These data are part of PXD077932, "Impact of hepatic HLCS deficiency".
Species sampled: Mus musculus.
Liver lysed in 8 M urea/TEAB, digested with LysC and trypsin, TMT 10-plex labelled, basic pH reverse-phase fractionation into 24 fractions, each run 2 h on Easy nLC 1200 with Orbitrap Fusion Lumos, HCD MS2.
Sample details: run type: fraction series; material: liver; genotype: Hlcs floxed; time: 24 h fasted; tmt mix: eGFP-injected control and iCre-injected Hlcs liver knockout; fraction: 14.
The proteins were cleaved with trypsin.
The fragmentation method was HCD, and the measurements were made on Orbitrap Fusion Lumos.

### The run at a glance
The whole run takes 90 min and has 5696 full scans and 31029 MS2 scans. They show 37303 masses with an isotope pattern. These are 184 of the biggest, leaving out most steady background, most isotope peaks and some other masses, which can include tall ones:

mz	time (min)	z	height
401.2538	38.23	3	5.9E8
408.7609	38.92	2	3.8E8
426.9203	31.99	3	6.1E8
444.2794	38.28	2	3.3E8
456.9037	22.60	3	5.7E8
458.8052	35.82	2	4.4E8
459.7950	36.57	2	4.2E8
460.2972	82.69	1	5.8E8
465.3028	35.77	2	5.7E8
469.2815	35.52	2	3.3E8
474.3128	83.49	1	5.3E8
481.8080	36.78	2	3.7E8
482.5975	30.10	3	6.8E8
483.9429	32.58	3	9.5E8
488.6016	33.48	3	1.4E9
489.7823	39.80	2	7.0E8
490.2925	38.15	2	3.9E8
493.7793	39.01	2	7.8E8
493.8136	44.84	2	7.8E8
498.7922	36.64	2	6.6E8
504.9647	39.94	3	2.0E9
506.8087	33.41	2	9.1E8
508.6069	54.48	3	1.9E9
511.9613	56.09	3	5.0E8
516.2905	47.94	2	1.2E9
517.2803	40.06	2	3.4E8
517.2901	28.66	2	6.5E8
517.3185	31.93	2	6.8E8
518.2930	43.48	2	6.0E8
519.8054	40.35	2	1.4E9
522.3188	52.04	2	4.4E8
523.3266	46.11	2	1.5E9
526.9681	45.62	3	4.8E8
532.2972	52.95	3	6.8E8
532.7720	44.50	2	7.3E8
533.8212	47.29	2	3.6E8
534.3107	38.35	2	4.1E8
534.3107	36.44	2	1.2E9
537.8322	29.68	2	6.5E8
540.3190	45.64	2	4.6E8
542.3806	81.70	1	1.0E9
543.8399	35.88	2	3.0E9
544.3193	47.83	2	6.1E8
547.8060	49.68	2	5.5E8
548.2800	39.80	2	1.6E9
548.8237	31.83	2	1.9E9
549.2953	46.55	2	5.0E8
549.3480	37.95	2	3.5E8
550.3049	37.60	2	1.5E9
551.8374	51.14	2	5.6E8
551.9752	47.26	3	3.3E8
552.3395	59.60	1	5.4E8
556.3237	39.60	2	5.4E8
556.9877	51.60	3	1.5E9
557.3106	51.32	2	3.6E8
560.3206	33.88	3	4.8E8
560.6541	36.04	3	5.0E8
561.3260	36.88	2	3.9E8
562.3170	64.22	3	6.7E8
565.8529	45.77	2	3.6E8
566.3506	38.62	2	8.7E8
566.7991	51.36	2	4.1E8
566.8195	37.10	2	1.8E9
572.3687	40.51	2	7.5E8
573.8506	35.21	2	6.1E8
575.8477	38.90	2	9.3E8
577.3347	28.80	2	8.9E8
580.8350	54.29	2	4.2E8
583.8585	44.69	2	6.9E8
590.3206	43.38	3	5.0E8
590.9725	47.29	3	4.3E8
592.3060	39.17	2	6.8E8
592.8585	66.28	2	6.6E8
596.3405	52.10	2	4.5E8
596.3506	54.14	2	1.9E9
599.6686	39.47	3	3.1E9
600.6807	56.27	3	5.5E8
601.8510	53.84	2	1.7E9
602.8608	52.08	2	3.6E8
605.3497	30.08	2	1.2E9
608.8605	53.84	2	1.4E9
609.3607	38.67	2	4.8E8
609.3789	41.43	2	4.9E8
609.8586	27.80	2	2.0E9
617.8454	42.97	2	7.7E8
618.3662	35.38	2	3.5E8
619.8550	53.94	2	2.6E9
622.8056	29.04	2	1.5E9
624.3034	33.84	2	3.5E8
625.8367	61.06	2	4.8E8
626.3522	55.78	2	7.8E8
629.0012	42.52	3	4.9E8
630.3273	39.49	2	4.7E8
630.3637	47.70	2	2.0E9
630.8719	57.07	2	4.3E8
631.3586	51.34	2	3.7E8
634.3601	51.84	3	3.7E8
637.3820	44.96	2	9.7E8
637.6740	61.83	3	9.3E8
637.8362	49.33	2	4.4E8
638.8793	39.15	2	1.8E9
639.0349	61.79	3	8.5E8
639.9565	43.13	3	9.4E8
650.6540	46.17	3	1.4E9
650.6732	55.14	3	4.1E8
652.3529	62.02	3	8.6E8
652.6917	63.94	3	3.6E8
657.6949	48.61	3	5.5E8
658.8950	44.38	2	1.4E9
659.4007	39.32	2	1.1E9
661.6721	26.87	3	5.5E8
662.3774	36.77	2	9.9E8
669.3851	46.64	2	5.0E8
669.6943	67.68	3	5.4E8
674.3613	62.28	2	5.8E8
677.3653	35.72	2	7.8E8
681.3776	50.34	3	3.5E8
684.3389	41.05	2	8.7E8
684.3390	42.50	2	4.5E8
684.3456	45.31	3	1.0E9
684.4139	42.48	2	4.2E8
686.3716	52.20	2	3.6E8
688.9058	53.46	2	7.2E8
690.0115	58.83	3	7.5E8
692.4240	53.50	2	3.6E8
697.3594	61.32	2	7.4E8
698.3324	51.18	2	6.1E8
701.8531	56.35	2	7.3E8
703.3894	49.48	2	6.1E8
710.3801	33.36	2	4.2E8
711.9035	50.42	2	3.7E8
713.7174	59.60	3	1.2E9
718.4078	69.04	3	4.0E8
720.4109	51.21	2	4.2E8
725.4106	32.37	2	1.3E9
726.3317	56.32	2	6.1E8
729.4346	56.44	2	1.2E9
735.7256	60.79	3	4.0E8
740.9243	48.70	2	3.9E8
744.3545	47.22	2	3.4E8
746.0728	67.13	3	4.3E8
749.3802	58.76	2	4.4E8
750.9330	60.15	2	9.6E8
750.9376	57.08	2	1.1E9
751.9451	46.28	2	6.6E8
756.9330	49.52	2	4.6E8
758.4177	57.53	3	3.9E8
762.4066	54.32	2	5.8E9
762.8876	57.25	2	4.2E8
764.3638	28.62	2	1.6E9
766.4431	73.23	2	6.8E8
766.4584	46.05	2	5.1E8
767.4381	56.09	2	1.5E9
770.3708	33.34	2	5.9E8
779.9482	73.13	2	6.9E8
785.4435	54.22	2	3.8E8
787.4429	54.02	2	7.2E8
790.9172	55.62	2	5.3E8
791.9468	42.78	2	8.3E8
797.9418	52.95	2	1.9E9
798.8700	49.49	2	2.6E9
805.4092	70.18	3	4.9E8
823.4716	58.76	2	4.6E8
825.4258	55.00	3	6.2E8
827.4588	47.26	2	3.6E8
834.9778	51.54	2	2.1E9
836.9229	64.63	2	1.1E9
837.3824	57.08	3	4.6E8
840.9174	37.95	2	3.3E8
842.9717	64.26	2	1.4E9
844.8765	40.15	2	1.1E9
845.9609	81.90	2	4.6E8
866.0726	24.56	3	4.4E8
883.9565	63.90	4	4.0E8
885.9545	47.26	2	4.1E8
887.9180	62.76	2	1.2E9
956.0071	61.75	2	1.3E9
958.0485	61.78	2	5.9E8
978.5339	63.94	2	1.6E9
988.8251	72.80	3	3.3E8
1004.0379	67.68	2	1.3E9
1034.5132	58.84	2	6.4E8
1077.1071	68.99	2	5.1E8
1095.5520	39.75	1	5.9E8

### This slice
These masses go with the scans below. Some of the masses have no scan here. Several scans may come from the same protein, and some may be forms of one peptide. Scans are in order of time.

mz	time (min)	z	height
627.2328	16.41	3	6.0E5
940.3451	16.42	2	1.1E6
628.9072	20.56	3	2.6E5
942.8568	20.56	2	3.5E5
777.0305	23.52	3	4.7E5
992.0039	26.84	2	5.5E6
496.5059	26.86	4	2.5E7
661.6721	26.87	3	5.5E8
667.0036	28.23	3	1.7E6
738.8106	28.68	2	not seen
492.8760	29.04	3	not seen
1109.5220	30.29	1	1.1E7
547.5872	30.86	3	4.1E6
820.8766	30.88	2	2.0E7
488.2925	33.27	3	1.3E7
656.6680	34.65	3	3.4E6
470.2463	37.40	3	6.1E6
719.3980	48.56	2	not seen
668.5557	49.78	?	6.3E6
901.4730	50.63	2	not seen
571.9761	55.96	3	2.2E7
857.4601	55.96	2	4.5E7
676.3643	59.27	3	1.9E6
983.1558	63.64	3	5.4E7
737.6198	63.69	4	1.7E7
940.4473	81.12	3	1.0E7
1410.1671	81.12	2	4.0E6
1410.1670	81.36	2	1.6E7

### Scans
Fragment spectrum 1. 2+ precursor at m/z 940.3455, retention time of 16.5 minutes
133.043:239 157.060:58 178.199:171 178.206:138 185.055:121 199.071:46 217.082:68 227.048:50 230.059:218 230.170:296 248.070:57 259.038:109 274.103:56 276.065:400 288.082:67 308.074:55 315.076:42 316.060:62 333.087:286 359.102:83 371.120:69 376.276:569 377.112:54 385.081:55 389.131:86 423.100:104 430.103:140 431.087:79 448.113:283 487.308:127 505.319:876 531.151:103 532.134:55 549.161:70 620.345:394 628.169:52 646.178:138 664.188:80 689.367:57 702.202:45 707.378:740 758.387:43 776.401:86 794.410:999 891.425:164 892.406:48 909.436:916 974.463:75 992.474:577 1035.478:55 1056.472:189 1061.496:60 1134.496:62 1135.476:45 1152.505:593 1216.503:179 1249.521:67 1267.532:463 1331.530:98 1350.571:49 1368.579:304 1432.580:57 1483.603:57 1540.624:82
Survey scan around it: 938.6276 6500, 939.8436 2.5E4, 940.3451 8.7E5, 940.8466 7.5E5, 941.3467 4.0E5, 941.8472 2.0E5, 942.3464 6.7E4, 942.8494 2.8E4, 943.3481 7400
Ions assigned: 133.043 is a1, 199.071 is internal-DT-H2O, 217.082 is internal-DT, 230.170 is cleaved tag, 248.070 is a2, 274.103 is internal-GDT, 276.065 is b2, 288.082 is internal-DGD, 308.074 is internal-C[Carbamidomethyl]M[Oxidation], 315.076 is b3-H2O, 333.087 is b3, 359.102 is internal-TDC[Carbamidomethyl]-H2O, 376.276 is y1, 377.112 is internal-TDC[Carbamidomethyl], 389.131 is internal-DGDT, 423.100 is internal-DC[Carbamidomethyl]M[Oxidation], 430.103 is b4-H2O, 448.113 is b4, 487.308 is y2-H2O, 505.319 is y2, 531.151 is b5-H2O, 549.161 is b5, 620.345 is y3, 646.178 is b6-H2O, 664.188 is b6, 689.367 is y4-H2O, 707.378 is y4, 776.401 is y5-H2O, 794.410 is y5, 891.425 is y6-H2O, 892.406 is y6-NH3, 909.436 is y6, 992.474 is y7-CH4SO, 1056.472 is y7, 1152.505 is y8-CH4SO, 1216.503 is y8, 1267.532 is y9-CH4SO, 1331.530 is y9, 1368.579 is y10-CH4SO, 1432.580 is y10, 1483.603 is y11-CH4SO, 1540.624 is y12-CH4SO
Sequence: C[Carbamidomethyl]DGDTDC[Carbamidomethyl]M[Oxidation]DSSDEK[TMT6plex]
Posterior probability: 99%

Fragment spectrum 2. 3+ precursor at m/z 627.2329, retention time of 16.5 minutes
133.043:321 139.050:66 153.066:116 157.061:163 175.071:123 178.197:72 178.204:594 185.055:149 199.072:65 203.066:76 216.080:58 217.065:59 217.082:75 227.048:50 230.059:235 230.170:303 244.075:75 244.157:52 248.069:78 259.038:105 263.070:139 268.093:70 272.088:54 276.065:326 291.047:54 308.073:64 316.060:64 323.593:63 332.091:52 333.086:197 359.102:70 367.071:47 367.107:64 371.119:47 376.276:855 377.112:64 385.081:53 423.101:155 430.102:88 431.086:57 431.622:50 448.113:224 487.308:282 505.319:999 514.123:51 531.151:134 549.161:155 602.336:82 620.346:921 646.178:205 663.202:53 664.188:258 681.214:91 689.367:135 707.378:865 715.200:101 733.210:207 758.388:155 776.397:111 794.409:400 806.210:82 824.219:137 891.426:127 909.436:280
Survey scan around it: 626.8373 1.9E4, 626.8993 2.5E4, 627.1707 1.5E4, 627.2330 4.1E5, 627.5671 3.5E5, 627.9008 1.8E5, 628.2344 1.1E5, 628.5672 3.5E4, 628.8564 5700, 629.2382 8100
The same neutral mass as scan 1, in a different charge state and at about the same time. Recurring here: that scan's b5, b6, y1, y2, y3, y4, y5 and y6.
Ions assigned: 133.043 is a1, 157.061 is internal-SS-H2O, 175.071 is internal-SS, 185.055 is internal-DS-H2O, 199.072 is internal-DT-H2O, 203.066 is internal-DS, 217.082 is internal-DT, 230.170 is cleaved tag, 244.157 is y2-H2O²⁺, 248.069 is a2, 263.070 is internal-M[Oxidation]D, 276.065 is b2, 308.073 is internal-C[Carbamidomethyl]M[Oxidation], 333.086 is b3, 359.102 is internal-TDC[Carbamidomethyl]-H2O, 376.276 is y1, 377.112 is internal-TDC[Carbamidomethyl], 423.101 is internal-DC[Carbamidomethyl]M[Oxidation], 430.102 is b4-H2O, 448.113 is b4, 487.308 is y2-H2O, 505.319 is y2, 531.151 is b5-H2O, 549.161 is b5, 602.336 is y3-H2O, 620.346 is y3, 646.178 is b6-H2O, 664.188 is b6, 689.367 is y4-H2O, 707.378 is y4, 776.397 is y5-H2O, 794.409 is y5, 806.210 is b7-H2O, 824.219 is b7, 891.426 is y6-H2O, 909.436 is y6
Sequence: C[Carbamidomethyl]DGDTDC[Carbamidomethyl]M[Oxidation]DSSDEK[TMT6plex]
Posterior probability: 99%

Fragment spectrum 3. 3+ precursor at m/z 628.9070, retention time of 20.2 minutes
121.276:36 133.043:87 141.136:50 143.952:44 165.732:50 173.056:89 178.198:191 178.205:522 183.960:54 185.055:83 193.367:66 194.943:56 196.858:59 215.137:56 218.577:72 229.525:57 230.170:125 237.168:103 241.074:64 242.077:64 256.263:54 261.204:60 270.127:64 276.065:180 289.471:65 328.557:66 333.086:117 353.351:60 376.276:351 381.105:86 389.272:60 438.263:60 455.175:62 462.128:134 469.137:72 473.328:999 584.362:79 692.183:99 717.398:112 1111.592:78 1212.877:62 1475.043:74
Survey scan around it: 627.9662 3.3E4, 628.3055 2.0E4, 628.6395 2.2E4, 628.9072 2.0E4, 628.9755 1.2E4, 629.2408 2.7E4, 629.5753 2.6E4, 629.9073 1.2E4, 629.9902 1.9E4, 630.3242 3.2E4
Ions assigned: 133.043 is a1, 173.056 is internal-DG, 230.170 is cleaved tag, 237.168 is y2²⁺, 276.065 is b2, 333.086 is b3, 376.276 is y1, 462.128 is b4, 473.328 is y2, 584.362 is y3-H2O, 692.183 is b6, 717.398 is y4
Sequence: C[Carbamidomethyl]DGEDDC[Carbamidomethyl]GDGSDEPK[TMT6plex]
Posterior probability: 99%

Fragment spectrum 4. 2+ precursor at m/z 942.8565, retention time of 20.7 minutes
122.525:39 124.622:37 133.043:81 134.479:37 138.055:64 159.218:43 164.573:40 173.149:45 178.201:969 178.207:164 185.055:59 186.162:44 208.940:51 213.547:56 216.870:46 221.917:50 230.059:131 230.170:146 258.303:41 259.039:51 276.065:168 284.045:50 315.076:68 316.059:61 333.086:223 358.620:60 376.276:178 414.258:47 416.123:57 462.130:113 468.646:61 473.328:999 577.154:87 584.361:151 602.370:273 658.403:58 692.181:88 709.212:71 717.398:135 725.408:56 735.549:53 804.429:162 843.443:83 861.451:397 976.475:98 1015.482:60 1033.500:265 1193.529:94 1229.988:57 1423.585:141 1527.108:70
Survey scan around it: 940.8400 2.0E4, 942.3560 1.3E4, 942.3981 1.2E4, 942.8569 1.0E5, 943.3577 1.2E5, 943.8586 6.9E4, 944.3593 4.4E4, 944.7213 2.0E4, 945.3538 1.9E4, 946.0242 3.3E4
Same neutral mass as scan 3, at another charge. The peaks in common include that scan's b2, b3, b4, b6, y1, y2 and y4.
Ions assigned: 133.043 is a1, 230.170 is cleaved tag, 276.065 is b2, 315.076 is b3-H2O, 333.086 is b3, 376.276 is y1, 462.130 is b4, 473.328 is y2, 577.154 is b5, 584.361 is y3-H2O, 602.370 is y3, 692.181 is b6, 717.398 is y4, 804.429 is y5, 843.443 is y6-H2O, 861.451 is y6, 976.475 is y7, 1015.482 is y8-H2O, 1033.500 is y8, 1193.529 is y9, 1423.585 is y11
Sequence: C[Carbamidomethyl]DGEDDC[Carbamidomethyl]GDGSDEPK[TMT6plex]
Posterior probability: 99%

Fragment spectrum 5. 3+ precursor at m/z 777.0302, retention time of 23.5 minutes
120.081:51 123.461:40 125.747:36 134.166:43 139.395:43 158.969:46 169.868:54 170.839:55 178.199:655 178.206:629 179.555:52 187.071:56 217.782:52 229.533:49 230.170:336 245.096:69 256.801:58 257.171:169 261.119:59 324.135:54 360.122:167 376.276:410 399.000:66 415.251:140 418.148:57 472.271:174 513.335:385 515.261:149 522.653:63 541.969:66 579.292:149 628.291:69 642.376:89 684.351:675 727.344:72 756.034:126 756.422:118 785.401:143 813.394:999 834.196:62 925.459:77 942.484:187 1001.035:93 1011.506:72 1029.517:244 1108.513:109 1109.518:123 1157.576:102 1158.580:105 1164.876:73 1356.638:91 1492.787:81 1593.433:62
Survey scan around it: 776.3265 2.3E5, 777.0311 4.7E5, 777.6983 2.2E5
Ions assigned: 187.071 is internal-GE, 230.170 is cleaved tag, 245.096 is internal-PM[Oxidation], 257.171 is y2²⁺, 360.122 is internal-PM[Oxidation]D, 376.276 is y1, 415.251 is b2, 472.271 is b3, 513.335 is y2, 515.261 is y7²⁺, 579.292 is y9²⁺, 628.291 is y10-NH3²⁺, 642.376 is y3, 684.351 is b5, 756.422 is y4, 785.401 is a6, 813.394 is b6, 925.459 is y6-NH3, 942.484 is y6, 1011.506 is y7-H2O, 1029.517 is y7, 1108.513 is b9-CH4SO, 1109.518 is b9-CH4SO+i, 1157.576 is y9, 1158.580 is y9+i
Sequence: [TMT6plex]-GQGPDEPM[Oxidation]DGASGENEHK[TMT6plex]
Posterior probability: 99%

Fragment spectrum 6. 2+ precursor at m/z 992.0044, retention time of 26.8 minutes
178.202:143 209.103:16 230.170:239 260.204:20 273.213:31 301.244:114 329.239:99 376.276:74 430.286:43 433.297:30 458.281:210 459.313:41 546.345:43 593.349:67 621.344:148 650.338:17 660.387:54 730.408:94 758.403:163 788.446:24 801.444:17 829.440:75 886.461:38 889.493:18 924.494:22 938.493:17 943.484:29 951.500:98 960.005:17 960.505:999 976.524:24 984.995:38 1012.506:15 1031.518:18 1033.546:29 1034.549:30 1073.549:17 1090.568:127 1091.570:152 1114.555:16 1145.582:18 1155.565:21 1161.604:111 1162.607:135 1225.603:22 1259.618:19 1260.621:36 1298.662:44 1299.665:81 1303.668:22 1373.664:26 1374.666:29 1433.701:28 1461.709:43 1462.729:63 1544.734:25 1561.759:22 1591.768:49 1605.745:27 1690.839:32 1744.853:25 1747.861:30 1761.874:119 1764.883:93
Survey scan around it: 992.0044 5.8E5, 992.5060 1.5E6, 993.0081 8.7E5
Ions assigned: 230.170 is cleaved tag, 301.244 is a1, 329.239 is b1, 376.276 is y1, 430.286 is a2, 458.281 is b2, 459.313 is y2-CH4SO, 546.345 is y3-CH4SO, 593.349 is a3, 621.344 is b3, 660.387 is y4-CH4SO, 730.408 is a4, 758.403 is b4, 788.446 is y5-CH4SO, 801.444 is a5, 829.440 is b5, 886.461 is b6, 889.493 is y6-CH4SO, 943.484 is b7, 960.005 is precursor-CH4SO²⁺, 976.524 is y7-CH4SO, 1012.506 is b8-H2O, 1033.546 is y8-CH4SO, 1034.549 is y8-CH4SO+i, 1090.568 is y9-CH4SO, 1091.570 is y9-CH4SO+i, 1161.604 is y10-CH4SO, 1162.607 is y10-CH4SO+i, 1225.603 is y10, 1259.618 is b10, 1298.662 is y11-CH4SO, 1373.664 is b11, 1374.666 is b11+i
Sequence: [TMT6plex]-VEYHAGGSTQNSM[Oxidation]K[TMT6plex]
Posterior probability: 99%

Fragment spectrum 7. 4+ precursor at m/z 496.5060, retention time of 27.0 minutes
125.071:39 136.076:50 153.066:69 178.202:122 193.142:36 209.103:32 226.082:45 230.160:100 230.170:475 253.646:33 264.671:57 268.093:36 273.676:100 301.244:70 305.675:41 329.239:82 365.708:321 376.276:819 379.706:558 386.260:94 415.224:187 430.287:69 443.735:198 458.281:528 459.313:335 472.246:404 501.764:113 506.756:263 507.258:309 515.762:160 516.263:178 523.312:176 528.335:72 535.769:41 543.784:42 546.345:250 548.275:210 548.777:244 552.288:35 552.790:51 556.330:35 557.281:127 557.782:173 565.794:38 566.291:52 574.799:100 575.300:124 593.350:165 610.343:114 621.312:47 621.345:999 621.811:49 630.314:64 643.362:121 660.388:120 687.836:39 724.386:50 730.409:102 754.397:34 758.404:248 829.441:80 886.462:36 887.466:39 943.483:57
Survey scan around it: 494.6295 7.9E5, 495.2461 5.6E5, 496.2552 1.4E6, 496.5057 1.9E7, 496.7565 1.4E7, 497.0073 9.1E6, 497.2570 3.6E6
The same neutral mass as scan 6, at another charge and at about the same time. The peaks in common include scan 6's b1, b2, b3, b4, b5, b6, b7 and y1.
Ions assigned: 136.076 is Imm-Y, 209.103 is internal-HA, 230.170 is cleaved tag, 253.646 is y2-NH3²⁺, 273.676 is y3-CH4SO²⁺, 301.244 is a1, 305.675 is y3²⁺, 329.239 is b1, 376.276 is y1, 379.706 is b4²⁺, 415.224 is b5²⁺, 430.287 is a2, 443.735 is b6²⁺, 458.281 is b2, 459.313 is y2-CH4SO, 472.246 is b7²⁺, 506.756 is b8-H2O²⁺, 507.258 is b8-H2O²⁺+i, 515.762 is b8²⁺, 516.263 is b8²⁺+i, 523.312 is y2, 546.345 is y3-CH4SO, 557.281 is b9-H2O²⁺, 557.782 is b9-H2O²⁺+i, 566.291 is b9²⁺, 593.350 is a3, 610.343 is y3, 621.312 is b10-H2O²⁺, 621.345 is b3, 621.811 is b10-H2O²⁺+i, 630.314 is b10²⁺, 660.388 is y4-CH4SO, 724.386 is y4, 730.409 is a4, 758.404 is b4, 829.441 is b5, 886.462 is b6, 887.466 is b6+i, 943.483 is b7
Sequence: [TMT6plex]-VEYHAGGSTQNSM[Oxidation]K[TMT6plex]
Posterior probability: 99%

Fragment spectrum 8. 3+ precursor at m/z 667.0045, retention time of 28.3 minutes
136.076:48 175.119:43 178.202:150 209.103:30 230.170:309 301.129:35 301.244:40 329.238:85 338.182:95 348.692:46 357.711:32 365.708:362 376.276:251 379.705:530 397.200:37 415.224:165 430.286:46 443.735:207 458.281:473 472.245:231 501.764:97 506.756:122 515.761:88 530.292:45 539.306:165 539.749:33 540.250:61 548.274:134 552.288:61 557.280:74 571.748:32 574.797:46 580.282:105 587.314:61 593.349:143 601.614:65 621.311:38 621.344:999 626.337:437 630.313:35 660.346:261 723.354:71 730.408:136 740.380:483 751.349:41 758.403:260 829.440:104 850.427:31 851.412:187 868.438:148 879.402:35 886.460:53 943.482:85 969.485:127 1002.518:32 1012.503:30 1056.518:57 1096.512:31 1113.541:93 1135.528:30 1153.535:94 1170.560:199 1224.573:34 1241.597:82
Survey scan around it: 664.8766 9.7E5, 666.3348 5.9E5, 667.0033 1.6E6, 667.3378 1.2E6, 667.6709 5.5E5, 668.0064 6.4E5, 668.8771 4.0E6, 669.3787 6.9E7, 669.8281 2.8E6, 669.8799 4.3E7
Relative to scan 7, the neutral mass is about 16.00 Da heavier. The peaks in common include scan 7's b5²⁺, b6, b6²⁺, b7, b7²⁺, b8²⁺, b10²⁺ and y1. Moved by the same mass: that scan's y2 to 539.306, y3 to 626.337, y4 to 740.380.
Ions assigned: 136.076 is Imm-Y, 209.103 is internal-HA, 230.170 is cleaved tag, 301.129 is internal-YH, 301.244 is a1, 329.238 is b1, 376.276 is y1, 379.705 is b4²⁺, 415.224 is b5²⁺, 430.286 is a2, 443.735 is b6²⁺, 458.281 is b2, 472.245 is b7²⁺, 506.756 is b8-H2O²⁺, 515.761 is b8²⁺, 539.306 is y2, 593.349 is a3, 621.344 is b3, 626.337 is y3, 630.313 is b10²⁺, 723.354 is y4-NH3, 730.408 is a4, 740.380 is y4, 758.403 is b4, 829.440 is b5, 850.427 is y5-H2O, 851.412 is y5-NH3, 868.438 is y5, 886.460 is b6, 943.482 is b7, 969.485 is y6, 1012.503 is b8-H2O, 1056.518 is y7, 1096.512 is y8-NH3, 1113.541 is y8, 1153.535 is y9-NH3, 1170.560 is y9, 1224.573 is y10-NH3, 1241.597 is y10
Sequence: [TMT6plex]-VEYHAGGSTQNSM[Dioxidation]K[TMT6plex]
Posterior probability: 90%

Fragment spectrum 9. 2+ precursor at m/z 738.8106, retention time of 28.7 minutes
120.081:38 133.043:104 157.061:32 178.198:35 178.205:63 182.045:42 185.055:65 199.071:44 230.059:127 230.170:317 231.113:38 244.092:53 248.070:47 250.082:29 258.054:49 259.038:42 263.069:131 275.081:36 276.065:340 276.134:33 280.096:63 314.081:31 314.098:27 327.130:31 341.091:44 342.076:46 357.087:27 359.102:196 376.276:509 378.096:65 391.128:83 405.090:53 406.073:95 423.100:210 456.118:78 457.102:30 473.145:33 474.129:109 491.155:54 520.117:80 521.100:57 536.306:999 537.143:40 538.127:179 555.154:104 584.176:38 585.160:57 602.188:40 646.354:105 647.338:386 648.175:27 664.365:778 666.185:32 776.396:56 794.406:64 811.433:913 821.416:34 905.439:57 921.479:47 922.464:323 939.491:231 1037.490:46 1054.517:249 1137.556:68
Ions assigned: 120.081 is Imm-F, 133.043 is a1, 230.170 is cleaved tag, 244.092 is internal-DQ, 248.070 is a2, 258.054 is b2-H2O, 263.069 is internal-DM[Oxidation], 276.065 is b2, 276.134 is internal-QF, 359.102 is b3-CH4SO, 376.276 is y1, 378.096 is internal-DM[Oxidation]D, 391.128 is internal-M[Oxidation]DQ, 405.090 is b3-H2O, 423.100 is b3, 474.129 is b4-CH4SO, 520.117 is b4-H2O, 536.306 is y2, 538.127 is b4, 602.188 is b5-CH4SO, 646.354 is y3-H2O, 647.338 is y3-NH3, 648.175 is b5-H2O, 664.365 is y3, 666.185 is b5, 794.406 is y4-NH3, 811.433 is y4, 922.464 is y5-NH3, 939.491 is y5, 1037.490 is y6-NH3, 1054.517 is y6, 1137.556 is y7-CH4SO
Sequence: C[Carbamidomethyl]DM[Oxidation]DQFQC[Carbamidomethyl]K[TMT6plex]
Posterior probability: 99%

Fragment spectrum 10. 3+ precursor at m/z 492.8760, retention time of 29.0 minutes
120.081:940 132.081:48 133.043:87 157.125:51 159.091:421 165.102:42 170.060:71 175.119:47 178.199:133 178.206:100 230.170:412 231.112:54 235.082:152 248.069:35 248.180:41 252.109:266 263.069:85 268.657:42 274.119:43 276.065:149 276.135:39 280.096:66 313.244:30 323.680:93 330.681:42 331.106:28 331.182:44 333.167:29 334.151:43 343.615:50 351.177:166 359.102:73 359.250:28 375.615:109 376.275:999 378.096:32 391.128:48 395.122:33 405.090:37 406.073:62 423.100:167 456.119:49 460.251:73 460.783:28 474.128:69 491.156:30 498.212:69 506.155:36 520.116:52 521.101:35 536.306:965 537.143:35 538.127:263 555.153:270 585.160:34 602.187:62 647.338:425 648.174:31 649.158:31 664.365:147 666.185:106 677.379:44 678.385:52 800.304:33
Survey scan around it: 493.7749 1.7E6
Same neutral mass as scan 9, in a different charge state and at about the same time. The peaks in common include scan 9's b2, b3, b4, b5, y1, y2 and y3.
Ions assigned: 120.081 is Imm-F, 133.043 is a1, 230.170 is cleaved tag, 248.069 is a2, 263.069 is internal-DM[Oxidation], 268.657 is y2²⁺, 276.065 is b2, 276.135 is internal-QF, 359.102 is b3-CH4SO, 359.250 is y1-NH3, 376.275 is y1, 378.096 is internal-DM[Oxidation]D, 391.128 is internal-M[Oxidation]DQ, 405.090 is b3-H2O, 423.100 is b3, 474.128 is b4-CH4SO, 506.155 is internal-DM[Oxidation]DQ, 520.116 is b4-H2O, 536.306 is y2, 538.127 is b4, 602.187 is b5-CH4SO, 647.338 is y3-NH3, 648.174 is b5-H2O, 649.158 is b5-NH3, 664.365 is y3, 666.185 is b5
Sequence: C[Carbamidomethyl]DM[Oxidation]DQFQC[Carbamidomethyl]K[TMT6plex]
Posterior probability: 99%

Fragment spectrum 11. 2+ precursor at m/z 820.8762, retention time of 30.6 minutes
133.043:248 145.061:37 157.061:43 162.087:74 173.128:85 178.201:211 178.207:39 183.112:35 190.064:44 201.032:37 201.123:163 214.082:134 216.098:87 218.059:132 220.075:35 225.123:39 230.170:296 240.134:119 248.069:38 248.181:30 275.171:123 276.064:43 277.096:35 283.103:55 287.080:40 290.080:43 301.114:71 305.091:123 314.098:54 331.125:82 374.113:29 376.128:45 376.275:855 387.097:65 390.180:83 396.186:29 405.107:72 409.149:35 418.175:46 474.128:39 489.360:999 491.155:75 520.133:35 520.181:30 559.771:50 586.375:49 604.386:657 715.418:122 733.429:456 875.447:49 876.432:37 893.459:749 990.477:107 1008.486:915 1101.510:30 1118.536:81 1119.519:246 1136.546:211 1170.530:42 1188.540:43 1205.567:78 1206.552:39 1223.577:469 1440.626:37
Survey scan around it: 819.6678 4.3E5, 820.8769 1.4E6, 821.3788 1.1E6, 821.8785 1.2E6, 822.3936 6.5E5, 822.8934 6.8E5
Ions assigned: 133.043 is Imm-C(cam), 145.061 is internal-SG, 173.128 is a2, 183.112 is b2-H2O, 190.064 is internal-GC[Carbamidomethyl]-CO, 201.123 is b2, 216.098 is internal-SQ, 218.059 is internal-GC[Carbamidomethyl], 220.075 is internal-C[Carbamidomethyl]S-CO, 230.170 is cleaved tag, 240.134 is b3-H2O, 248.069 is internal-C[Carbamidomethyl]S, 276.064 is internal-DC[Carbamidomethyl], 287.080 is internal-SGC[Carbamidomethyl]-H2O, 290.080 is internal-C[Carbamidomethyl]E, 305.091 is internal-SGC[Carbamidomethyl], 331.125 is internal-SQD, 376.128 is internal-C[Carbamidomethyl]SQ, 376.275 is y1, 387.097 is internal-DC[Carbamidomethyl]E-H2O, 390.180 is a4, 405.107 is internal-DC[Carbamidomethyl]E, 418.175 is b4, 489.360 is y2, 491.155 is internal-C[Carbamidomethyl]SQD, 520.133 is internal-DC[Carbamidomethyl]ED, 559.771 is y7-H2O²⁺, 586.375 is y3-H2O, 604.386 is y3, 715.418 is y4-H2O, 733.429 is y4, 875.447 is y5-H2O, 876.432 is y5-NH3, 893.459 is y5, 990.477 is y6-H2O, 1008.486 is y6, 1118.536 is y7-H2O, 1119.519 is y7-NH3, 1136.546 is y7, 1205.567 is y8-H2O, 1206.552 is y8-NH3, 1223.577 is y8, 1440.626 is y10
Sequence: LSGC[Carbamidomethyl]SQDC[Carbamidomethyl]EDLK[TMT6plex]
Posterior probability: 99%

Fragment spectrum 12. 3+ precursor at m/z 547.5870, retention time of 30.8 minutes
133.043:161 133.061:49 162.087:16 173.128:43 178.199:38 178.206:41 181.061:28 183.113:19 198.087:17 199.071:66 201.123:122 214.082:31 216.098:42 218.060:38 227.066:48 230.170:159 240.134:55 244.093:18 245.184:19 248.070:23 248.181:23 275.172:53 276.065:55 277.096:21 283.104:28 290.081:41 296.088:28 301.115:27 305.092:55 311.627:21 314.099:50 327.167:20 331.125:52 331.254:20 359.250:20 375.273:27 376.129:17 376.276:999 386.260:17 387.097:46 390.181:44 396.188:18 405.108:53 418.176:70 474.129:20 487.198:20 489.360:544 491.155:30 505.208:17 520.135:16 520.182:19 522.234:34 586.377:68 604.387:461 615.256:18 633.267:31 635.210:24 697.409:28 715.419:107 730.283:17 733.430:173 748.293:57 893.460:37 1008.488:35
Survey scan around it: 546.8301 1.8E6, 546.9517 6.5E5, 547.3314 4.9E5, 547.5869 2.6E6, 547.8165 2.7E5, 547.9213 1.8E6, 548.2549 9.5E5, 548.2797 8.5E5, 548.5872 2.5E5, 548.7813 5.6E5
The same neutral mass as scan 11, in a different charge state and at about the same time. Recurring here: scan 11's b2, b4, y1, y2, y3, y4, y5 and y6.
Ions assigned: 133.043 is Imm-C(cam), 173.128 is a2, 183.113 is b2-H2O, 198.087 is internal-SQ-H2O, 201.123 is b2, 216.098 is internal-SQ, 218.060 is internal-GC[Carbamidomethyl], 230.170 is cleaved tag, 240.134 is b3-H2O, 244.093 is internal-QD, 245.184 is y2²⁺, 248.070 is internal-C[Carbamidomethyl]S, 276.065 is internal-DC[Carbamidomethyl], 290.081 is internal-C[Carbamidomethyl]E, 305.092 is internal-SGC[Carbamidomethyl], 331.125 is internal-SQD, 359.250 is y1-NH3, 376.129 is internal-C[Carbamidomethyl]SQ, 376.276 is y1, 387.097 is internal-DC[Carbamidomethyl]E-H2O, 390.181 is a4, 405.108 is internal-DC[Carbamidomethyl]E, 418.176 is b4, 487.198 is b5-H2O, 489.360 is y2, 491.155 is internal-C[Carbamidomethyl]SQD, 505.208 is b5, 520.135 is internal-DC[Carbamidomethyl]ED, 586.377 is y3-H2O, 604.387 is y3, 615.256 is b6-H2O, 633.267 is b6, 715.419 is y4-H2O, 730.283 is b7-H2O, 733.430 is y4, 748.293 is b7, 893.460 is y5, 1008.488 is y6
Sequence: LSGC[Carbamidomethyl]SQDC[Carbamidomethyl]EDLK[TMT6plex]
Posterior probability: 99%

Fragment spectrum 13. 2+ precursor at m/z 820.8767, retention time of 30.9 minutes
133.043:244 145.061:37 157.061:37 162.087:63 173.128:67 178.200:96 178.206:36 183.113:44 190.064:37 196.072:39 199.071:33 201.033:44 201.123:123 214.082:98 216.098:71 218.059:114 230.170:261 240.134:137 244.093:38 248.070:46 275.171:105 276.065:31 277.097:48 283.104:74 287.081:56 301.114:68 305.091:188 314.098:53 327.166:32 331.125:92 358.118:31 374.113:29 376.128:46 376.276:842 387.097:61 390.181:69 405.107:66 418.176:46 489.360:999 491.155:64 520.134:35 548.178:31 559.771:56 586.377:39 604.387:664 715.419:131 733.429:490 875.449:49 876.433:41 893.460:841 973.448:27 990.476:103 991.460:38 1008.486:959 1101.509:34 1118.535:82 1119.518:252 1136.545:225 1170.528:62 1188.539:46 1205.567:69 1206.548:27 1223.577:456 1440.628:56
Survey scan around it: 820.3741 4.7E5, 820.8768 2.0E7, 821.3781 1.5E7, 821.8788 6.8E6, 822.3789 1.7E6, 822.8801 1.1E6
The same neutral mass as scan 12, in a different charge state and at about the same time. Shared peaks include scan 12's b2, b4, y1, y2, y3, y4, y5 and y6.
Ions assigned: 133.043 is Imm-C(cam), 145.061 is internal-SG, 173.128 is a2, 183.113 is b2-H2O, 190.064 is internal-GC[Carbamidomethyl]-CO, 201.123 is b2, 216.098 is internal-SQ, 218.059 is internal-GC[Carbamidomethyl], 230.170 is cleaved tag, 240.134 is b3-H2O, 244.093 is internal-QD, 248.070 is internal-C[Carbamidomethyl]S, 276.065 is internal-DC[Carbamidomethyl], 287.081 is internal-SGC[Carbamidomethyl]-H2O, 305.091 is internal-SGC[Carbamidomethyl], 331.125 is internal-SQD, 358.118 is internal-C[Carbamidomethyl]SQ-H2O, 376.128 is internal-C[Carbamidomethyl]SQ, 376.276 is y1, 387.097 is internal-DC[Carbamidomethyl]E-H2O, 390.181 is a4, 405.107 is internal-DC[Carbamidomethyl]E, 418.176 is b4, 489.360 is y2, 491.155 is internal-C[Carbamidomethyl]SQD, 520.134 is internal-DC[Carbamidomethyl]ED, 559.771 is y7-H2O²⁺, 586.377 is y3-H2O, 604.387 is y3, 715.419 is y4-H2O, 733.429 is y4, 875.449 is y5-H2O, 876.433 is y5-NH3, 893.460 is y5, 990.476 is y6-H2O, 991.460 is y6-NH3, 1008.486 is y6, 1118.535 is y7-H2O, 1119.518 is y7-NH3, 1136.545 is y7, 1205.567 is y8-H2O, 1206.548 is y8-NH3, 1223.577 is y8, 1440.628 is y10
Sequence: LSGC[Carbamidomethyl]SQDC[Carbamidomethyl]EDLK[TMT6plex]
Posterior probability: 99%

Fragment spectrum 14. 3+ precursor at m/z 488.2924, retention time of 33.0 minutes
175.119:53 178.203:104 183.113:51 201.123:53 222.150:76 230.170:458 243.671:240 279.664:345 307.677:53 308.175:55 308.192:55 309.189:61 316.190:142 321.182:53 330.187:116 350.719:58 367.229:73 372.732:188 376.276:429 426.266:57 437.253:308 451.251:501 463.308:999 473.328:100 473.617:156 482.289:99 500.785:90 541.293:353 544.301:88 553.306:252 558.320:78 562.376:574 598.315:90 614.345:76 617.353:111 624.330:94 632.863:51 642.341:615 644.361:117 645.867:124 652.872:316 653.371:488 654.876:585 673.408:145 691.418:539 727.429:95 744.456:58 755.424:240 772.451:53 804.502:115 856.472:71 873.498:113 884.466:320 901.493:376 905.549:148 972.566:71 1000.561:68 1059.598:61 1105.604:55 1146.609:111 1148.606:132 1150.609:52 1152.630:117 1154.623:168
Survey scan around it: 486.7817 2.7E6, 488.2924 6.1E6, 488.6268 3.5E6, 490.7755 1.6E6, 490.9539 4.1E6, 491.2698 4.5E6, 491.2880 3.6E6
Ions assigned: 222.150 is b2²⁺, 230.170 is cleaved tag, 279.664 is b3²⁺, 321.182 is b4-H2O²⁺, 330.187 is b4²⁺, 376.276 is y1, 426.266 is b2-NH3, 451.251 is b6²⁺, 463.308 is y2, 482.289 is precursor-H2O³⁺, 500.785 is b7²⁺, 541.293 is b3-NH3, 544.301 is b8²⁺, 558.320 is b3, 562.376 is y3, 642.341 is b4-NH3, 673.408 is y4-H2O, 691.418 is y4, 744.456 is a5, 755.424 is b5-NH3, 772.451 is b5, 804.502 is y5, 873.498 is a6, 884.466 is b6-NH3, 901.493 is b6, 905.549 is y6, 972.566 is a7, 1000.561 is b7
Sequence: [TMT6plex]-GRDTIEVSK[TMT6plex]
Posterior probability: 99%

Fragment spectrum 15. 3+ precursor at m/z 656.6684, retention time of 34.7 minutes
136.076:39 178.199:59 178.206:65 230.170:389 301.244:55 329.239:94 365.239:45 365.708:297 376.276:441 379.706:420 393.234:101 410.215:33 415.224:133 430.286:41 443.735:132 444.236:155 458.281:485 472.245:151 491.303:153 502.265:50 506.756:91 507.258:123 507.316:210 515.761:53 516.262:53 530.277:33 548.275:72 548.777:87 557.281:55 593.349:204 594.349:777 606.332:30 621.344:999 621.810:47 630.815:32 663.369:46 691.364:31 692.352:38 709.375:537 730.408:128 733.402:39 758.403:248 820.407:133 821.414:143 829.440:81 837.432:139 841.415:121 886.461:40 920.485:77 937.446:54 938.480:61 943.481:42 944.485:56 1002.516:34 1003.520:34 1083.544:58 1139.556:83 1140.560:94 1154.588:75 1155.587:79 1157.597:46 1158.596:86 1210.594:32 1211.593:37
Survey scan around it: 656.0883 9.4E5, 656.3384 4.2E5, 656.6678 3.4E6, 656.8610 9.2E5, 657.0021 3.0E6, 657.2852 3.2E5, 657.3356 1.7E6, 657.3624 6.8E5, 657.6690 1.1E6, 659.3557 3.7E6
Compared with scan 6, the neutral mass is about 15.01 Da lighter. The peaks in common include that scan's b1, b2, b3, b4, b5, b6, b7 and y1. Shifted by that mass: scan 6's y10 to 1210.594.
Ions assigned: 136.076 is Imm-Y, 230.170 is cleaved tag, 301.244 is a1, 329.239 is b1, 376.276 is y1, 379.706 is b4²⁺, 410.215 is y5-H2O²⁺, 415.224 is b5²⁺, 430.286 is a2, 443.735 is b6²⁺, 458.281 is b2, 472.245 is b7²⁺, 506.756 is b8-H2O²⁺, 507.316 is y2, 515.761 is b8²⁺, 516.262 is b8²⁺+i, 557.281 is b9-H2O²⁺, 593.349 is a3, 594.349 is y3, 621.344 is b3, 691.364 is y4-H2O, 692.352 is y4-NH3, 709.375 is y4, 730.408 is a4, 758.403 is b4, 820.407 is y5-NH3, 829.440 is b5, 837.432 is y5, 886.461 is b6, 938.480 is y6, 943.481 is b7, 1139.556 is y9, 1140.560 is y9+i, 1210.594 is y10, 1211.593 is y10+i
Sequence: [TMT6plex]-VEYHAGGSTQN[Deamidated]SMK[TMT6plex]
Posterior probability: 99%

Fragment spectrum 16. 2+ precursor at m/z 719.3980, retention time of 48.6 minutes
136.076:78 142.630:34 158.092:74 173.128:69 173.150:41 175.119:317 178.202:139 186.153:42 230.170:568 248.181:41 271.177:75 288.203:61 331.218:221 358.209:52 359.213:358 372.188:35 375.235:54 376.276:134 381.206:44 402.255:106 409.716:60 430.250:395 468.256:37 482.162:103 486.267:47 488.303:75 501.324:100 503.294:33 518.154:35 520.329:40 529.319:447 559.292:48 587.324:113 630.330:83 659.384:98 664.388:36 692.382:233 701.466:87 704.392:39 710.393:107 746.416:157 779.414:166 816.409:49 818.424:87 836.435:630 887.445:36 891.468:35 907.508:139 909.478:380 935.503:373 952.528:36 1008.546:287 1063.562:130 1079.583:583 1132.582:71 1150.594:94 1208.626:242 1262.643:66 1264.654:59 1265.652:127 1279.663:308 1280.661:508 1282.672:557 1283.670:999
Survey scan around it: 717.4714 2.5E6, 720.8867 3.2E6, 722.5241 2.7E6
Ions assigned: 136.076 is Imm-Y, 158.092 is y1-NH3, 175.119 is y1, 230.170 is cleaved tag, 271.177 is y2-NH3, 288.203 is y2, 331.218 is a1, 358.209 is y3-NH3, 359.213 is b1, 372.188 is internal-SGVQ, 375.235 is y3, 402.255 is a2, 430.250 is b2, 486.267 is y4-NH3, 501.324 is a3, 503.294 is y4, 529.319 is b3, 659.384 is y6, 664.388 is a4, 692.382 is b4, 710.393 is precursor-H2O²⁺, 746.416 is y7, 779.414 is b5, 818.424 is b6-H2O, 836.435 is b6, 891.468 is y8-H2O, 907.508 is a7, 909.478 is y8, 935.503 is b7, 1008.546 is y9, 1063.562 is b8, 1079.583 is y10, 1132.582 is b9-H2O, 1150.594 is b9
Sequence: [TMT6plex]-EAVYSGVQSLR
Posterior probability: 99%

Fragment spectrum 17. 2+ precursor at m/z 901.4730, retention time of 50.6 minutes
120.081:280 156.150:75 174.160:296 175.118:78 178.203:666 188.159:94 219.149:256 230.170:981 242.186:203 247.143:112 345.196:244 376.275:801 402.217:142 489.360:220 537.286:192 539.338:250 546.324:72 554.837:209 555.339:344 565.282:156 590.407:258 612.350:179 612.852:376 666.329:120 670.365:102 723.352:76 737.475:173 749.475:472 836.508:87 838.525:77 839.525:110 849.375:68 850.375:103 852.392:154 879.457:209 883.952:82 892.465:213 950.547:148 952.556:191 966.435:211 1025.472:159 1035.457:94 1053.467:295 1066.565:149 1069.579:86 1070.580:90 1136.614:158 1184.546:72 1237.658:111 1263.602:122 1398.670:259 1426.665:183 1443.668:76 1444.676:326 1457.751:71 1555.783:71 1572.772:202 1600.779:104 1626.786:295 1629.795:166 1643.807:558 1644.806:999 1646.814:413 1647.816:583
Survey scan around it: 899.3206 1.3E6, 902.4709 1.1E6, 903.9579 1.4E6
Ions assigned: 230.170 is cleaved tag, 345.196 is b1, 376.275 is y1, 402.217 is b2, 537.286 is a3, 539.338 is y2, 565.282 is b3, 666.329 is b4, 723.352 is b5, 749.475 is y4, 836.508 is y5, 852.392 is b6, 892.465 is precursor-H2O²⁺, 950.547 is y6, 966.435 is b7, 1025.472 is a8, 1035.457 is b8-H2O, 1053.467 is b8, 1136.614 is y8, 1237.658 is y9, 1263.602 is b10, 1398.670 is a11, 1426.665 is b11, 1457.751 is y11
Sequence: [TMT6plex]-DGYTGENSPLYK[TMT6plex]
Posterior probability: 99%

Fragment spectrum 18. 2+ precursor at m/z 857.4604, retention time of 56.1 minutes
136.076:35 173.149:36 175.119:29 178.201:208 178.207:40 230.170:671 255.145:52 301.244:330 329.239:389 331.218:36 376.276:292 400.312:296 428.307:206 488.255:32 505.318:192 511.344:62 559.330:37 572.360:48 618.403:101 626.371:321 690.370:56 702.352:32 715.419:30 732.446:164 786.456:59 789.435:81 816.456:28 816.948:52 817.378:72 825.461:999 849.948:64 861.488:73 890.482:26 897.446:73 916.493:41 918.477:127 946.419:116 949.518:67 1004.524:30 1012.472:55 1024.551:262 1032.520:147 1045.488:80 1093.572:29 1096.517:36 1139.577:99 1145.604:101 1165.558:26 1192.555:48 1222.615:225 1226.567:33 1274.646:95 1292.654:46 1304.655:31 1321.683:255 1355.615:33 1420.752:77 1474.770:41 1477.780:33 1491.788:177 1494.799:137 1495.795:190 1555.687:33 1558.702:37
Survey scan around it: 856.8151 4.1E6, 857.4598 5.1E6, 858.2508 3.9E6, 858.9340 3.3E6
Ions assigned: 136.076 is Imm-Y, 230.170 is cleaved tag, 301.244 is a1, 329.239 is b1, 376.276 is y1, 400.312 is a2, 428.307 is b2, 505.318 is y2, 511.344 is b3-CH4SO, 618.403 is y3, 626.371 is b4-CH4SO, 690.370 is b4, 715.419 is y4-NH3, 732.446 is y4, 789.435 is b5-CH4SO, 825.461 is precursor-CH4SO²⁺, 861.488 is y5, 918.477 is b6-CH4SO, 1024.551 is y6, 1032.520 is b7-CH4SO, 1096.517 is b7, 1139.577 is y7, 1145.604 is b8-CH4SO, 1222.615 is y8-CH4SO, 1274.646 is b9-CH4SO, 1321.683 is y9-CH4SO
Sequence: [TMT6plex]-VVM[Oxidation]DYENLEK[TMT6plex]
Posterior probability: 99%

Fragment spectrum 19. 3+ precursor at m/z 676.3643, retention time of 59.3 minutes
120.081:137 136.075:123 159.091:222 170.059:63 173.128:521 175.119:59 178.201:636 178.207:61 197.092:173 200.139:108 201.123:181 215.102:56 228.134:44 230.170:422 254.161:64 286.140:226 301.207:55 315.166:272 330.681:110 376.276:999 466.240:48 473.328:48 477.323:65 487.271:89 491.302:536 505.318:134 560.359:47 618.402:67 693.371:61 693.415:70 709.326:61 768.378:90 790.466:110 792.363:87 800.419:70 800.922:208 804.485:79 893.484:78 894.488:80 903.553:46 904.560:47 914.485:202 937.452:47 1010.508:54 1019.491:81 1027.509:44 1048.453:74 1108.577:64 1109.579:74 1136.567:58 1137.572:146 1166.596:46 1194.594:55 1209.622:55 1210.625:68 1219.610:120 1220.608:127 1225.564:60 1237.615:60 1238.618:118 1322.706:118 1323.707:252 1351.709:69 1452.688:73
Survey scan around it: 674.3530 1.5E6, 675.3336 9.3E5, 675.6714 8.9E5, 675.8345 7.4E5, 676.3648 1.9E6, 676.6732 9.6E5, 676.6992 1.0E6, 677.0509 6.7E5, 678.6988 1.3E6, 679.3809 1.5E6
Ions assigned: 159.091 is Imm-W, 173.128 is a2, 201.123 is b2, 230.170 is cleaved tag, 315.166 is b3, 330.681 is y3-NH3²⁺, 376.276 is y1, 466.240 is internal-PRPD, 491.302 is y2, 709.326 is internal-PRPDNE, 790.466 is y4, 800.419 is y11²⁺, 893.484 is b8, 894.488 is b8+i, 1108.577 is a10, 1109.579 is a10+i, 1136.567 is b10, 1209.622 is a11, 1210.625 is a11+i, 1219.610 is b11-H2O, 1220.608 is b11-H2O+i, 1237.615 is b11
Sequence: SINLPRPDNETLWDK[TMT6plex]
Posterior probability: 99%

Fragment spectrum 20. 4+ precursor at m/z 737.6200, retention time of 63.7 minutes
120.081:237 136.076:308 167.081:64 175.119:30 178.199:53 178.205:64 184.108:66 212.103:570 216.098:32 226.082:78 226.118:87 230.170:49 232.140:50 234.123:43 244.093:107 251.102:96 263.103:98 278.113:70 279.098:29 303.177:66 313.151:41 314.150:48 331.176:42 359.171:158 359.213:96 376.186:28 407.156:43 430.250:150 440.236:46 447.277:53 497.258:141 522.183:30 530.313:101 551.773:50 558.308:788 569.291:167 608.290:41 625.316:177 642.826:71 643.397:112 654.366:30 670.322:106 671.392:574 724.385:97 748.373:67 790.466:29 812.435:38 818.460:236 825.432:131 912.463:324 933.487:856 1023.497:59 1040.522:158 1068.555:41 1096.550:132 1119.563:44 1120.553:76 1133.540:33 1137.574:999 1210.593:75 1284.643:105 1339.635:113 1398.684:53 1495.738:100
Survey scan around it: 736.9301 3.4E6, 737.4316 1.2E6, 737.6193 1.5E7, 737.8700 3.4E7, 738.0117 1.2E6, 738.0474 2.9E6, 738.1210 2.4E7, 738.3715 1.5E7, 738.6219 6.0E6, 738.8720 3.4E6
Ions assigned: 120.081 is Imm-F, 136.076 is Imm-Y, 175.119 is y1, 184.108 is internal-PN-CO, 212.103 is internal-PN, 216.098 is internal-QS, 226.082 is internal-NE-H2O, 226.118 is internal-PQ, 230.170 is cleaved tag, 232.140 is y2, 244.093 is internal-NE, 251.102 is internal-DY-CO, 263.103 is internal-FD, 278.113 is internal-YN, 279.098 is internal-DY, 303.177 is y3, 313.151 is internal-PQS, 359.171 is internal-PNF, 359.213 is b1, 376.186 is internal-IFD, 407.156 is internal-YNE, 430.250 is b2, 440.236 is y4, 497.258 is y5, 522.183 is internal-DYNE, 530.313 is a3, 558.308 is b3, 569.291 is y11²⁺, 608.290 is y6-NH3, 625.316 is y6, 642.826 is y12²⁺, 643.397 is a4, 654.366 is b4-NH3, 671.392 is b4, 724.385 is y7, 748.373 is y14²⁺, 790.466 is a5, 818.460 is b5, 825.432 is y8, 912.463 is y9, 933.487 is b6, 1023.497 is y10-NH3, 1040.522 is y10, 1068.555 is a7, 1096.550 is b7, 1119.563 is y11-H2O, 1120.553 is y11-NH3, 1137.574 is y11, 1210.593 is b8, 1284.643 is y12, 1339.635 is b9, 1398.684 is y13, 1495.738 is y14
Sequence: [TMT6plex]-EAQIFDYNEIPNFPQSTVQGHAGR
Posterior probability: 99%

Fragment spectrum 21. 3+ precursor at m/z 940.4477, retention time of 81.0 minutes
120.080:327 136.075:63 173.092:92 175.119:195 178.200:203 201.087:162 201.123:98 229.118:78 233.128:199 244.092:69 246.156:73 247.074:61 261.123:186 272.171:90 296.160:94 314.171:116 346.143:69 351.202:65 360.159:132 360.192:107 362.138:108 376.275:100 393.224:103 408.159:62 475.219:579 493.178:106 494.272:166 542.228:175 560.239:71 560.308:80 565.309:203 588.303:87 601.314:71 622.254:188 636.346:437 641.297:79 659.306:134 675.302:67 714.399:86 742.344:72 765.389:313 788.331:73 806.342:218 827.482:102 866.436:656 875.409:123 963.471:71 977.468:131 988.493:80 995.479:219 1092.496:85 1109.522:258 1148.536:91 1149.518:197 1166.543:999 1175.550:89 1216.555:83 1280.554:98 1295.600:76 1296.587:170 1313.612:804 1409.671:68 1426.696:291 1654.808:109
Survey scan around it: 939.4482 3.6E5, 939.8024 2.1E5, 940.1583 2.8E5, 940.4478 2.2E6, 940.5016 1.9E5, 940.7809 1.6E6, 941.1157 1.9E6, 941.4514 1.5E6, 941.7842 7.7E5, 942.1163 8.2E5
Ions assigned: 120.080 is Imm-F, 136.075 is Imm-Y, 173.092 is a2, 175.119 is y1, 201.087 is b2, 201.123 is internal-DI-CO, 229.118 is internal-DI, 233.128 is internal-PY-CO, 244.092 is internal-NE, 246.156 is y2, 247.074 is internal-MD, 261.123 is internal-PY, 296.160 is b3-H2O, 314.171 is b3, 346.143 is internal-MDV, 360.159 is internal-LMD, 360.192 is internal-PYV, 362.138 is internal-DVM[Oxidation], 393.224 is y3, 408.159 is internal-M[Oxidation]PY, 475.219 is internal-PYVD, 493.178 is internal-MDVM[Oxidation], 494.272 is y4, 542.228 is b5-H2O, 560.239 is b5, 565.309 is y5, 588.303 is internal-PYVDI, 636.346 is y6, 641.297 is b6-H2O, 659.306 is b6, 742.344 is b7-CH4SO, 765.389 is y7, 788.331 is b7-H2O, 806.342 is b7, 866.436 is y8, 977.468 is y9-H2O, 995.479 is y9, 1092.496 is y10-NH3, 1109.522 is y10, 1148.536 is y11-H2O, 1149.518 is y11-NH3, 1166.543 is y11, 1216.555 is b11-CH4SO, 1280.554 is b11, 1295.600 is y12-H2O, 1296.587 is y12-NH3, 1313.612 is y12, 1409.671 is y13-NH3, 1426.696 is y13, 1654.808 is y15
Sequence: EALMDVM[Oxidation]PYVDILFGNETEAATFAR
Posterior probability: 99%

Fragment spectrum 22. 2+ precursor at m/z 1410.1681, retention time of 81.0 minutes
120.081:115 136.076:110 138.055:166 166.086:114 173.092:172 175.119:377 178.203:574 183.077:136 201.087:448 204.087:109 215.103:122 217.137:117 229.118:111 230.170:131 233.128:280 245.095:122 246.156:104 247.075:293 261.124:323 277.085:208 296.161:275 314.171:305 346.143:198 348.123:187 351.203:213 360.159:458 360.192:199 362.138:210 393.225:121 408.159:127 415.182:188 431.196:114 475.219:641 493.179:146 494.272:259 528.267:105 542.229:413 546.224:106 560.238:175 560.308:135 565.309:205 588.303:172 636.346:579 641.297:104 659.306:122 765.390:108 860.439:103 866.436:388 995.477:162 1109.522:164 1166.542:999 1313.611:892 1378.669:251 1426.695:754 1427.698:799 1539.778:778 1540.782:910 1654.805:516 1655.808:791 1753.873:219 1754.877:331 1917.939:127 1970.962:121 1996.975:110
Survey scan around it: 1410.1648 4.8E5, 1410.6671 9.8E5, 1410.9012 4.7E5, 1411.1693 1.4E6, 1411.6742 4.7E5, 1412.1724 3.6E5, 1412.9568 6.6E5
Same neutral mass as scan 21, at another charge and at about the same time. The peaks in common include scan 21's y7, y8, y9, y10, y11, y12, y13 and y15.
Ions assigned: 120.081 is Imm-F, 136.076 is Imm-Y, 173.092 is a2, 175.119 is y1, 183.077 is b2-H2O, 201.087 is b2, 215.103 is internal-DV, 229.118 is internal-DI, 233.128 is internal-PY-CO, 245.095 is internal-M[Oxidation]P, 246.156 is y2, 247.075 is internal-MD, 261.124 is internal-PY, 296.161 is b3-H2O, 314.171 is b3, 346.143 is internal-MDV, 360.159 is internal-LMD, 360.192 is internal-PYV, 362.138 is internal-DVM[Oxidation], 393.225 is y3, 408.159 is internal-M[Oxidation]PY, 431.196 is internal-ALMD, 475.219 is internal-PYVD, 493.179 is internal-MDVM[Oxidation], 494.272 is y4, 542.229 is b5-H2O, 560.238 is b5, 565.309 is y5, 588.303 is internal-PYVDI, 636.346 is y6, 641.297 is b6-H2O, 659.306 is b6, 765.390 is y7, 866.436 is y8, 995.477 is y9, 1109.522 is y10, 1166.542 is y11, 1313.611 is y12, 1426.695 is y13, 1427.698 is y13+i, 1539.778 is y14, 1540.782 is y14+i, 1654.805 is y15, 1655.808 is y15+i, 1753.873 is y16, 1754.877 is y16+i, 1996.975 is y18-NH3
Sequence: EALMDVM[Oxidation]PYVDILFGNETEAATFAR
Posterior probability: 98%

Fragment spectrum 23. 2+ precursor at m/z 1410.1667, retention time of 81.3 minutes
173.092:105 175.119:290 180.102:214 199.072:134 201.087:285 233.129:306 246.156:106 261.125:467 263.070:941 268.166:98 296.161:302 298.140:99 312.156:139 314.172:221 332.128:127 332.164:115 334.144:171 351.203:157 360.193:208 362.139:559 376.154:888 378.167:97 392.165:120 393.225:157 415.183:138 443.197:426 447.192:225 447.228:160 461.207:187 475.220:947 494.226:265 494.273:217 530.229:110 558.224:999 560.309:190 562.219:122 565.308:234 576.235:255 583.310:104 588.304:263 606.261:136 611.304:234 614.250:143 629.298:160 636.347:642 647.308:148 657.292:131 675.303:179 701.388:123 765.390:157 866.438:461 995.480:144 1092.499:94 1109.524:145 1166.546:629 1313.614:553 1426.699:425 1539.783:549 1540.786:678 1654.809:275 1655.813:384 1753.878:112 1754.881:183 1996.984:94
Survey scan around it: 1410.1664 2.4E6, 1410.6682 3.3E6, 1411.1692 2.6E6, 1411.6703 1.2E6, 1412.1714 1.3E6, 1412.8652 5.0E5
The same neutral mass as scan 21, at another charge and at about the same time. A modification may sit on another residue here, which would move the fragments between the two sites. Shared peaks include that scan's y7, y8, y9, y10, y11, y12, y13 and y15.
Ions assigned: 173.092 is a2, 175.119 is y1, 201.087 is b2, 246.156 is y2, 261.125 is internal-LM[Oxidation], 263.070 is internal-M[Oxidation]D, 296.161 is b3-H2O, 314.172 is b3, 332.164 is internal-ALM[Oxidation], 360.193 is internal-PYV, 362.139 is internal-M[Oxidation]DV, 376.154 is internal-LM[Oxidation]D, 378.167 is internal-YVD, 392.165 is internal-MPY, 393.225 is y3, 443.197 is b4-H2O, 447.192 is internal-ALM[Oxidation]D, 461.207 is b4, 475.220 is internal-LM[Oxidation]DV, 494.273 is y4, 558.224 is b5-H2O, 565.308 is y5, 576.235 is b5, 588.304 is internal-PYVDI, 611.304 is b6-CH4SO, 636.347 is y6, 647.308 is a6, 657.292 is b6-H2O, 675.303 is b6, 701.388 is internal-PYVDIL, 765.390 is y7, 866.438 is y8, 995.480 is y9, 1092.499 is y10-NH3, 1109.524 is y10, 1166.546 is y11, 1313.614 is y12, 1426.699 is y13, 1539.783 is y14, 1540.786 is y14+i, 1654.809 is y15, 1655.813 is y15+i, 1753.878 is y16, 1754.881 is y16+i, 1996.984 is y18-NH3
Sequence: EALM[Oxidation]DVMPYVDILFGNETEAATFAR
Posterior probability: 99%

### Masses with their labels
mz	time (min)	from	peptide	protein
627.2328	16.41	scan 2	C[Carbamidomethyl]DGDTDC[Carbamidomethyl]M[Oxidation]DSSDEK[TMT6plex]	Lrp1
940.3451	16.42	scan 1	C[Carbamidomethyl]DGDTDC[Carbamidomethyl]M[Oxidation]DSSDEK[TMT6plex]	Lrp1
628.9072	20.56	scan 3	C[Carbamidomethyl]DGEDDC[Carbamidomethyl]GDGSDEPK[TMT6plex]	Lrp1
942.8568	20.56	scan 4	C[Carbamidomethyl]DGEDDC[Carbamidomethyl]GDGSDEPK[TMT6plex]	Lrp1
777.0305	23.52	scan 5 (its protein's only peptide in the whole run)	[TMT6plex]-GQGPDEPM[Oxidation]DGASGENEHK[TMT6plex]	Itpr1 (rests on one peptide)
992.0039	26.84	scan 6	[TMT6plex]-VEYHAGGSTQNSM[Oxidation]K[TMT6plex]	Adk
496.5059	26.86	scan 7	[TMT6plex]-VEYHAGGSTQNSM[Oxidation]K[TMT6plex]	Adk
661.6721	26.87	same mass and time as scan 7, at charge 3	[TMT6plex]-VEYHAGGSTQNSM[Oxidation]K[TMT6plex]	Adk
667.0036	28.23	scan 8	[TMT6plex]-VEYHAGGSTQNSM[Dioxidation]K[TMT6plex]	Adk
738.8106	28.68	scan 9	C[Carbamidomethyl]DM[Oxidation]DQFQC[Carbamidomethyl]K[TMT6plex]	Lrp1
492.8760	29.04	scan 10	C[Carbamidomethyl]DM[Oxidation]DQFQC[Carbamidomethyl]K[TMT6plex]	Lrp1
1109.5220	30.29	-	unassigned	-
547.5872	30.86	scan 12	LSGC[Carbamidomethyl]SQDC[Carbamidomethyl]EDLK[TMT6plex]	Lrp1
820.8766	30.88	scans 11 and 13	LSGC[Carbamidomethyl]SQDC[Carbamidomethyl]EDLK[TMT6plex]	Lrp1
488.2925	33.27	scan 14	[TMT6plex]-GRDTIEVSK[TMT6plex]	Lrp1
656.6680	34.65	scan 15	[TMT6plex]-VEYHAGGSTQN[Deamidated]SMK[TMT6plex]	Adk
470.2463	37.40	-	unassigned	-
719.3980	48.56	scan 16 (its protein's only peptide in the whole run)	[TMT6plex]-EAVYSGVQSLR	Zc3hav1 (rests on one peptide)
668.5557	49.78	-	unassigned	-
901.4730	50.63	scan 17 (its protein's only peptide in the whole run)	[TMT6plex]-DGYTGENSPLYK[TMT6plex]	Chil3 (rests on one peptide)
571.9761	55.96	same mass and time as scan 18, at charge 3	[TMT6plex]-VVM[Oxidation]DYENLEK[TMT6plex]	Pnp
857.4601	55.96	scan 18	[TMT6plex]-VVM[Oxidation]DYENLEK[TMT6plex]	Pnp
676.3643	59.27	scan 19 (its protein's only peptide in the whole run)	SINLPRPDNETLWDK[TMT6plex]	Phkb (rests on one peptide)
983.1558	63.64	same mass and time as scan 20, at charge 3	[TMT6plex]-EAQIFDYNEIPNFPQSTVQGHAGR	Pnp
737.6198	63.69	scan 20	[TMT6plex]-EAQIFDYNEIPNFPQSTVQGHAGR	Pnp
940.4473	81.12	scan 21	EALMDVM[Oxidation]PYVDILFGNETEAATFAR	Adk
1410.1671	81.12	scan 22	EALMDVM[Oxidation]PYVDILFGNETEAATFAR	Adk
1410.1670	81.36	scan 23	EALM[Oxidation]DVMPYVDILFGNETEAATFAR	Adk

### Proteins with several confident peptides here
- Scans 1, 2, 3, 4, 9, 10, 11, 12, 13 and 14: 5 peptides of Prolow-density lipoprotein receptor-related protein 1 (Lrp1, Q91ZX7). These scans cover residues 1083-1096, 2950-2961, 3123-3131, 3515-3529 and 3614-3622 of its 4545 residues.
- Scans 6, 7, 8, 15, 21, 22 and 23: 2 peptides of Adenosine kinase (Adk, P55264). These scans cover residues 74-87 and 224-248 of its 361 residues.
- Scans 18 and 20: 2 peptides of Purine nucleoside phosphorylase (Pnp, P23492). These scans cover residues 44-67 and 245-254 of its 289 residues.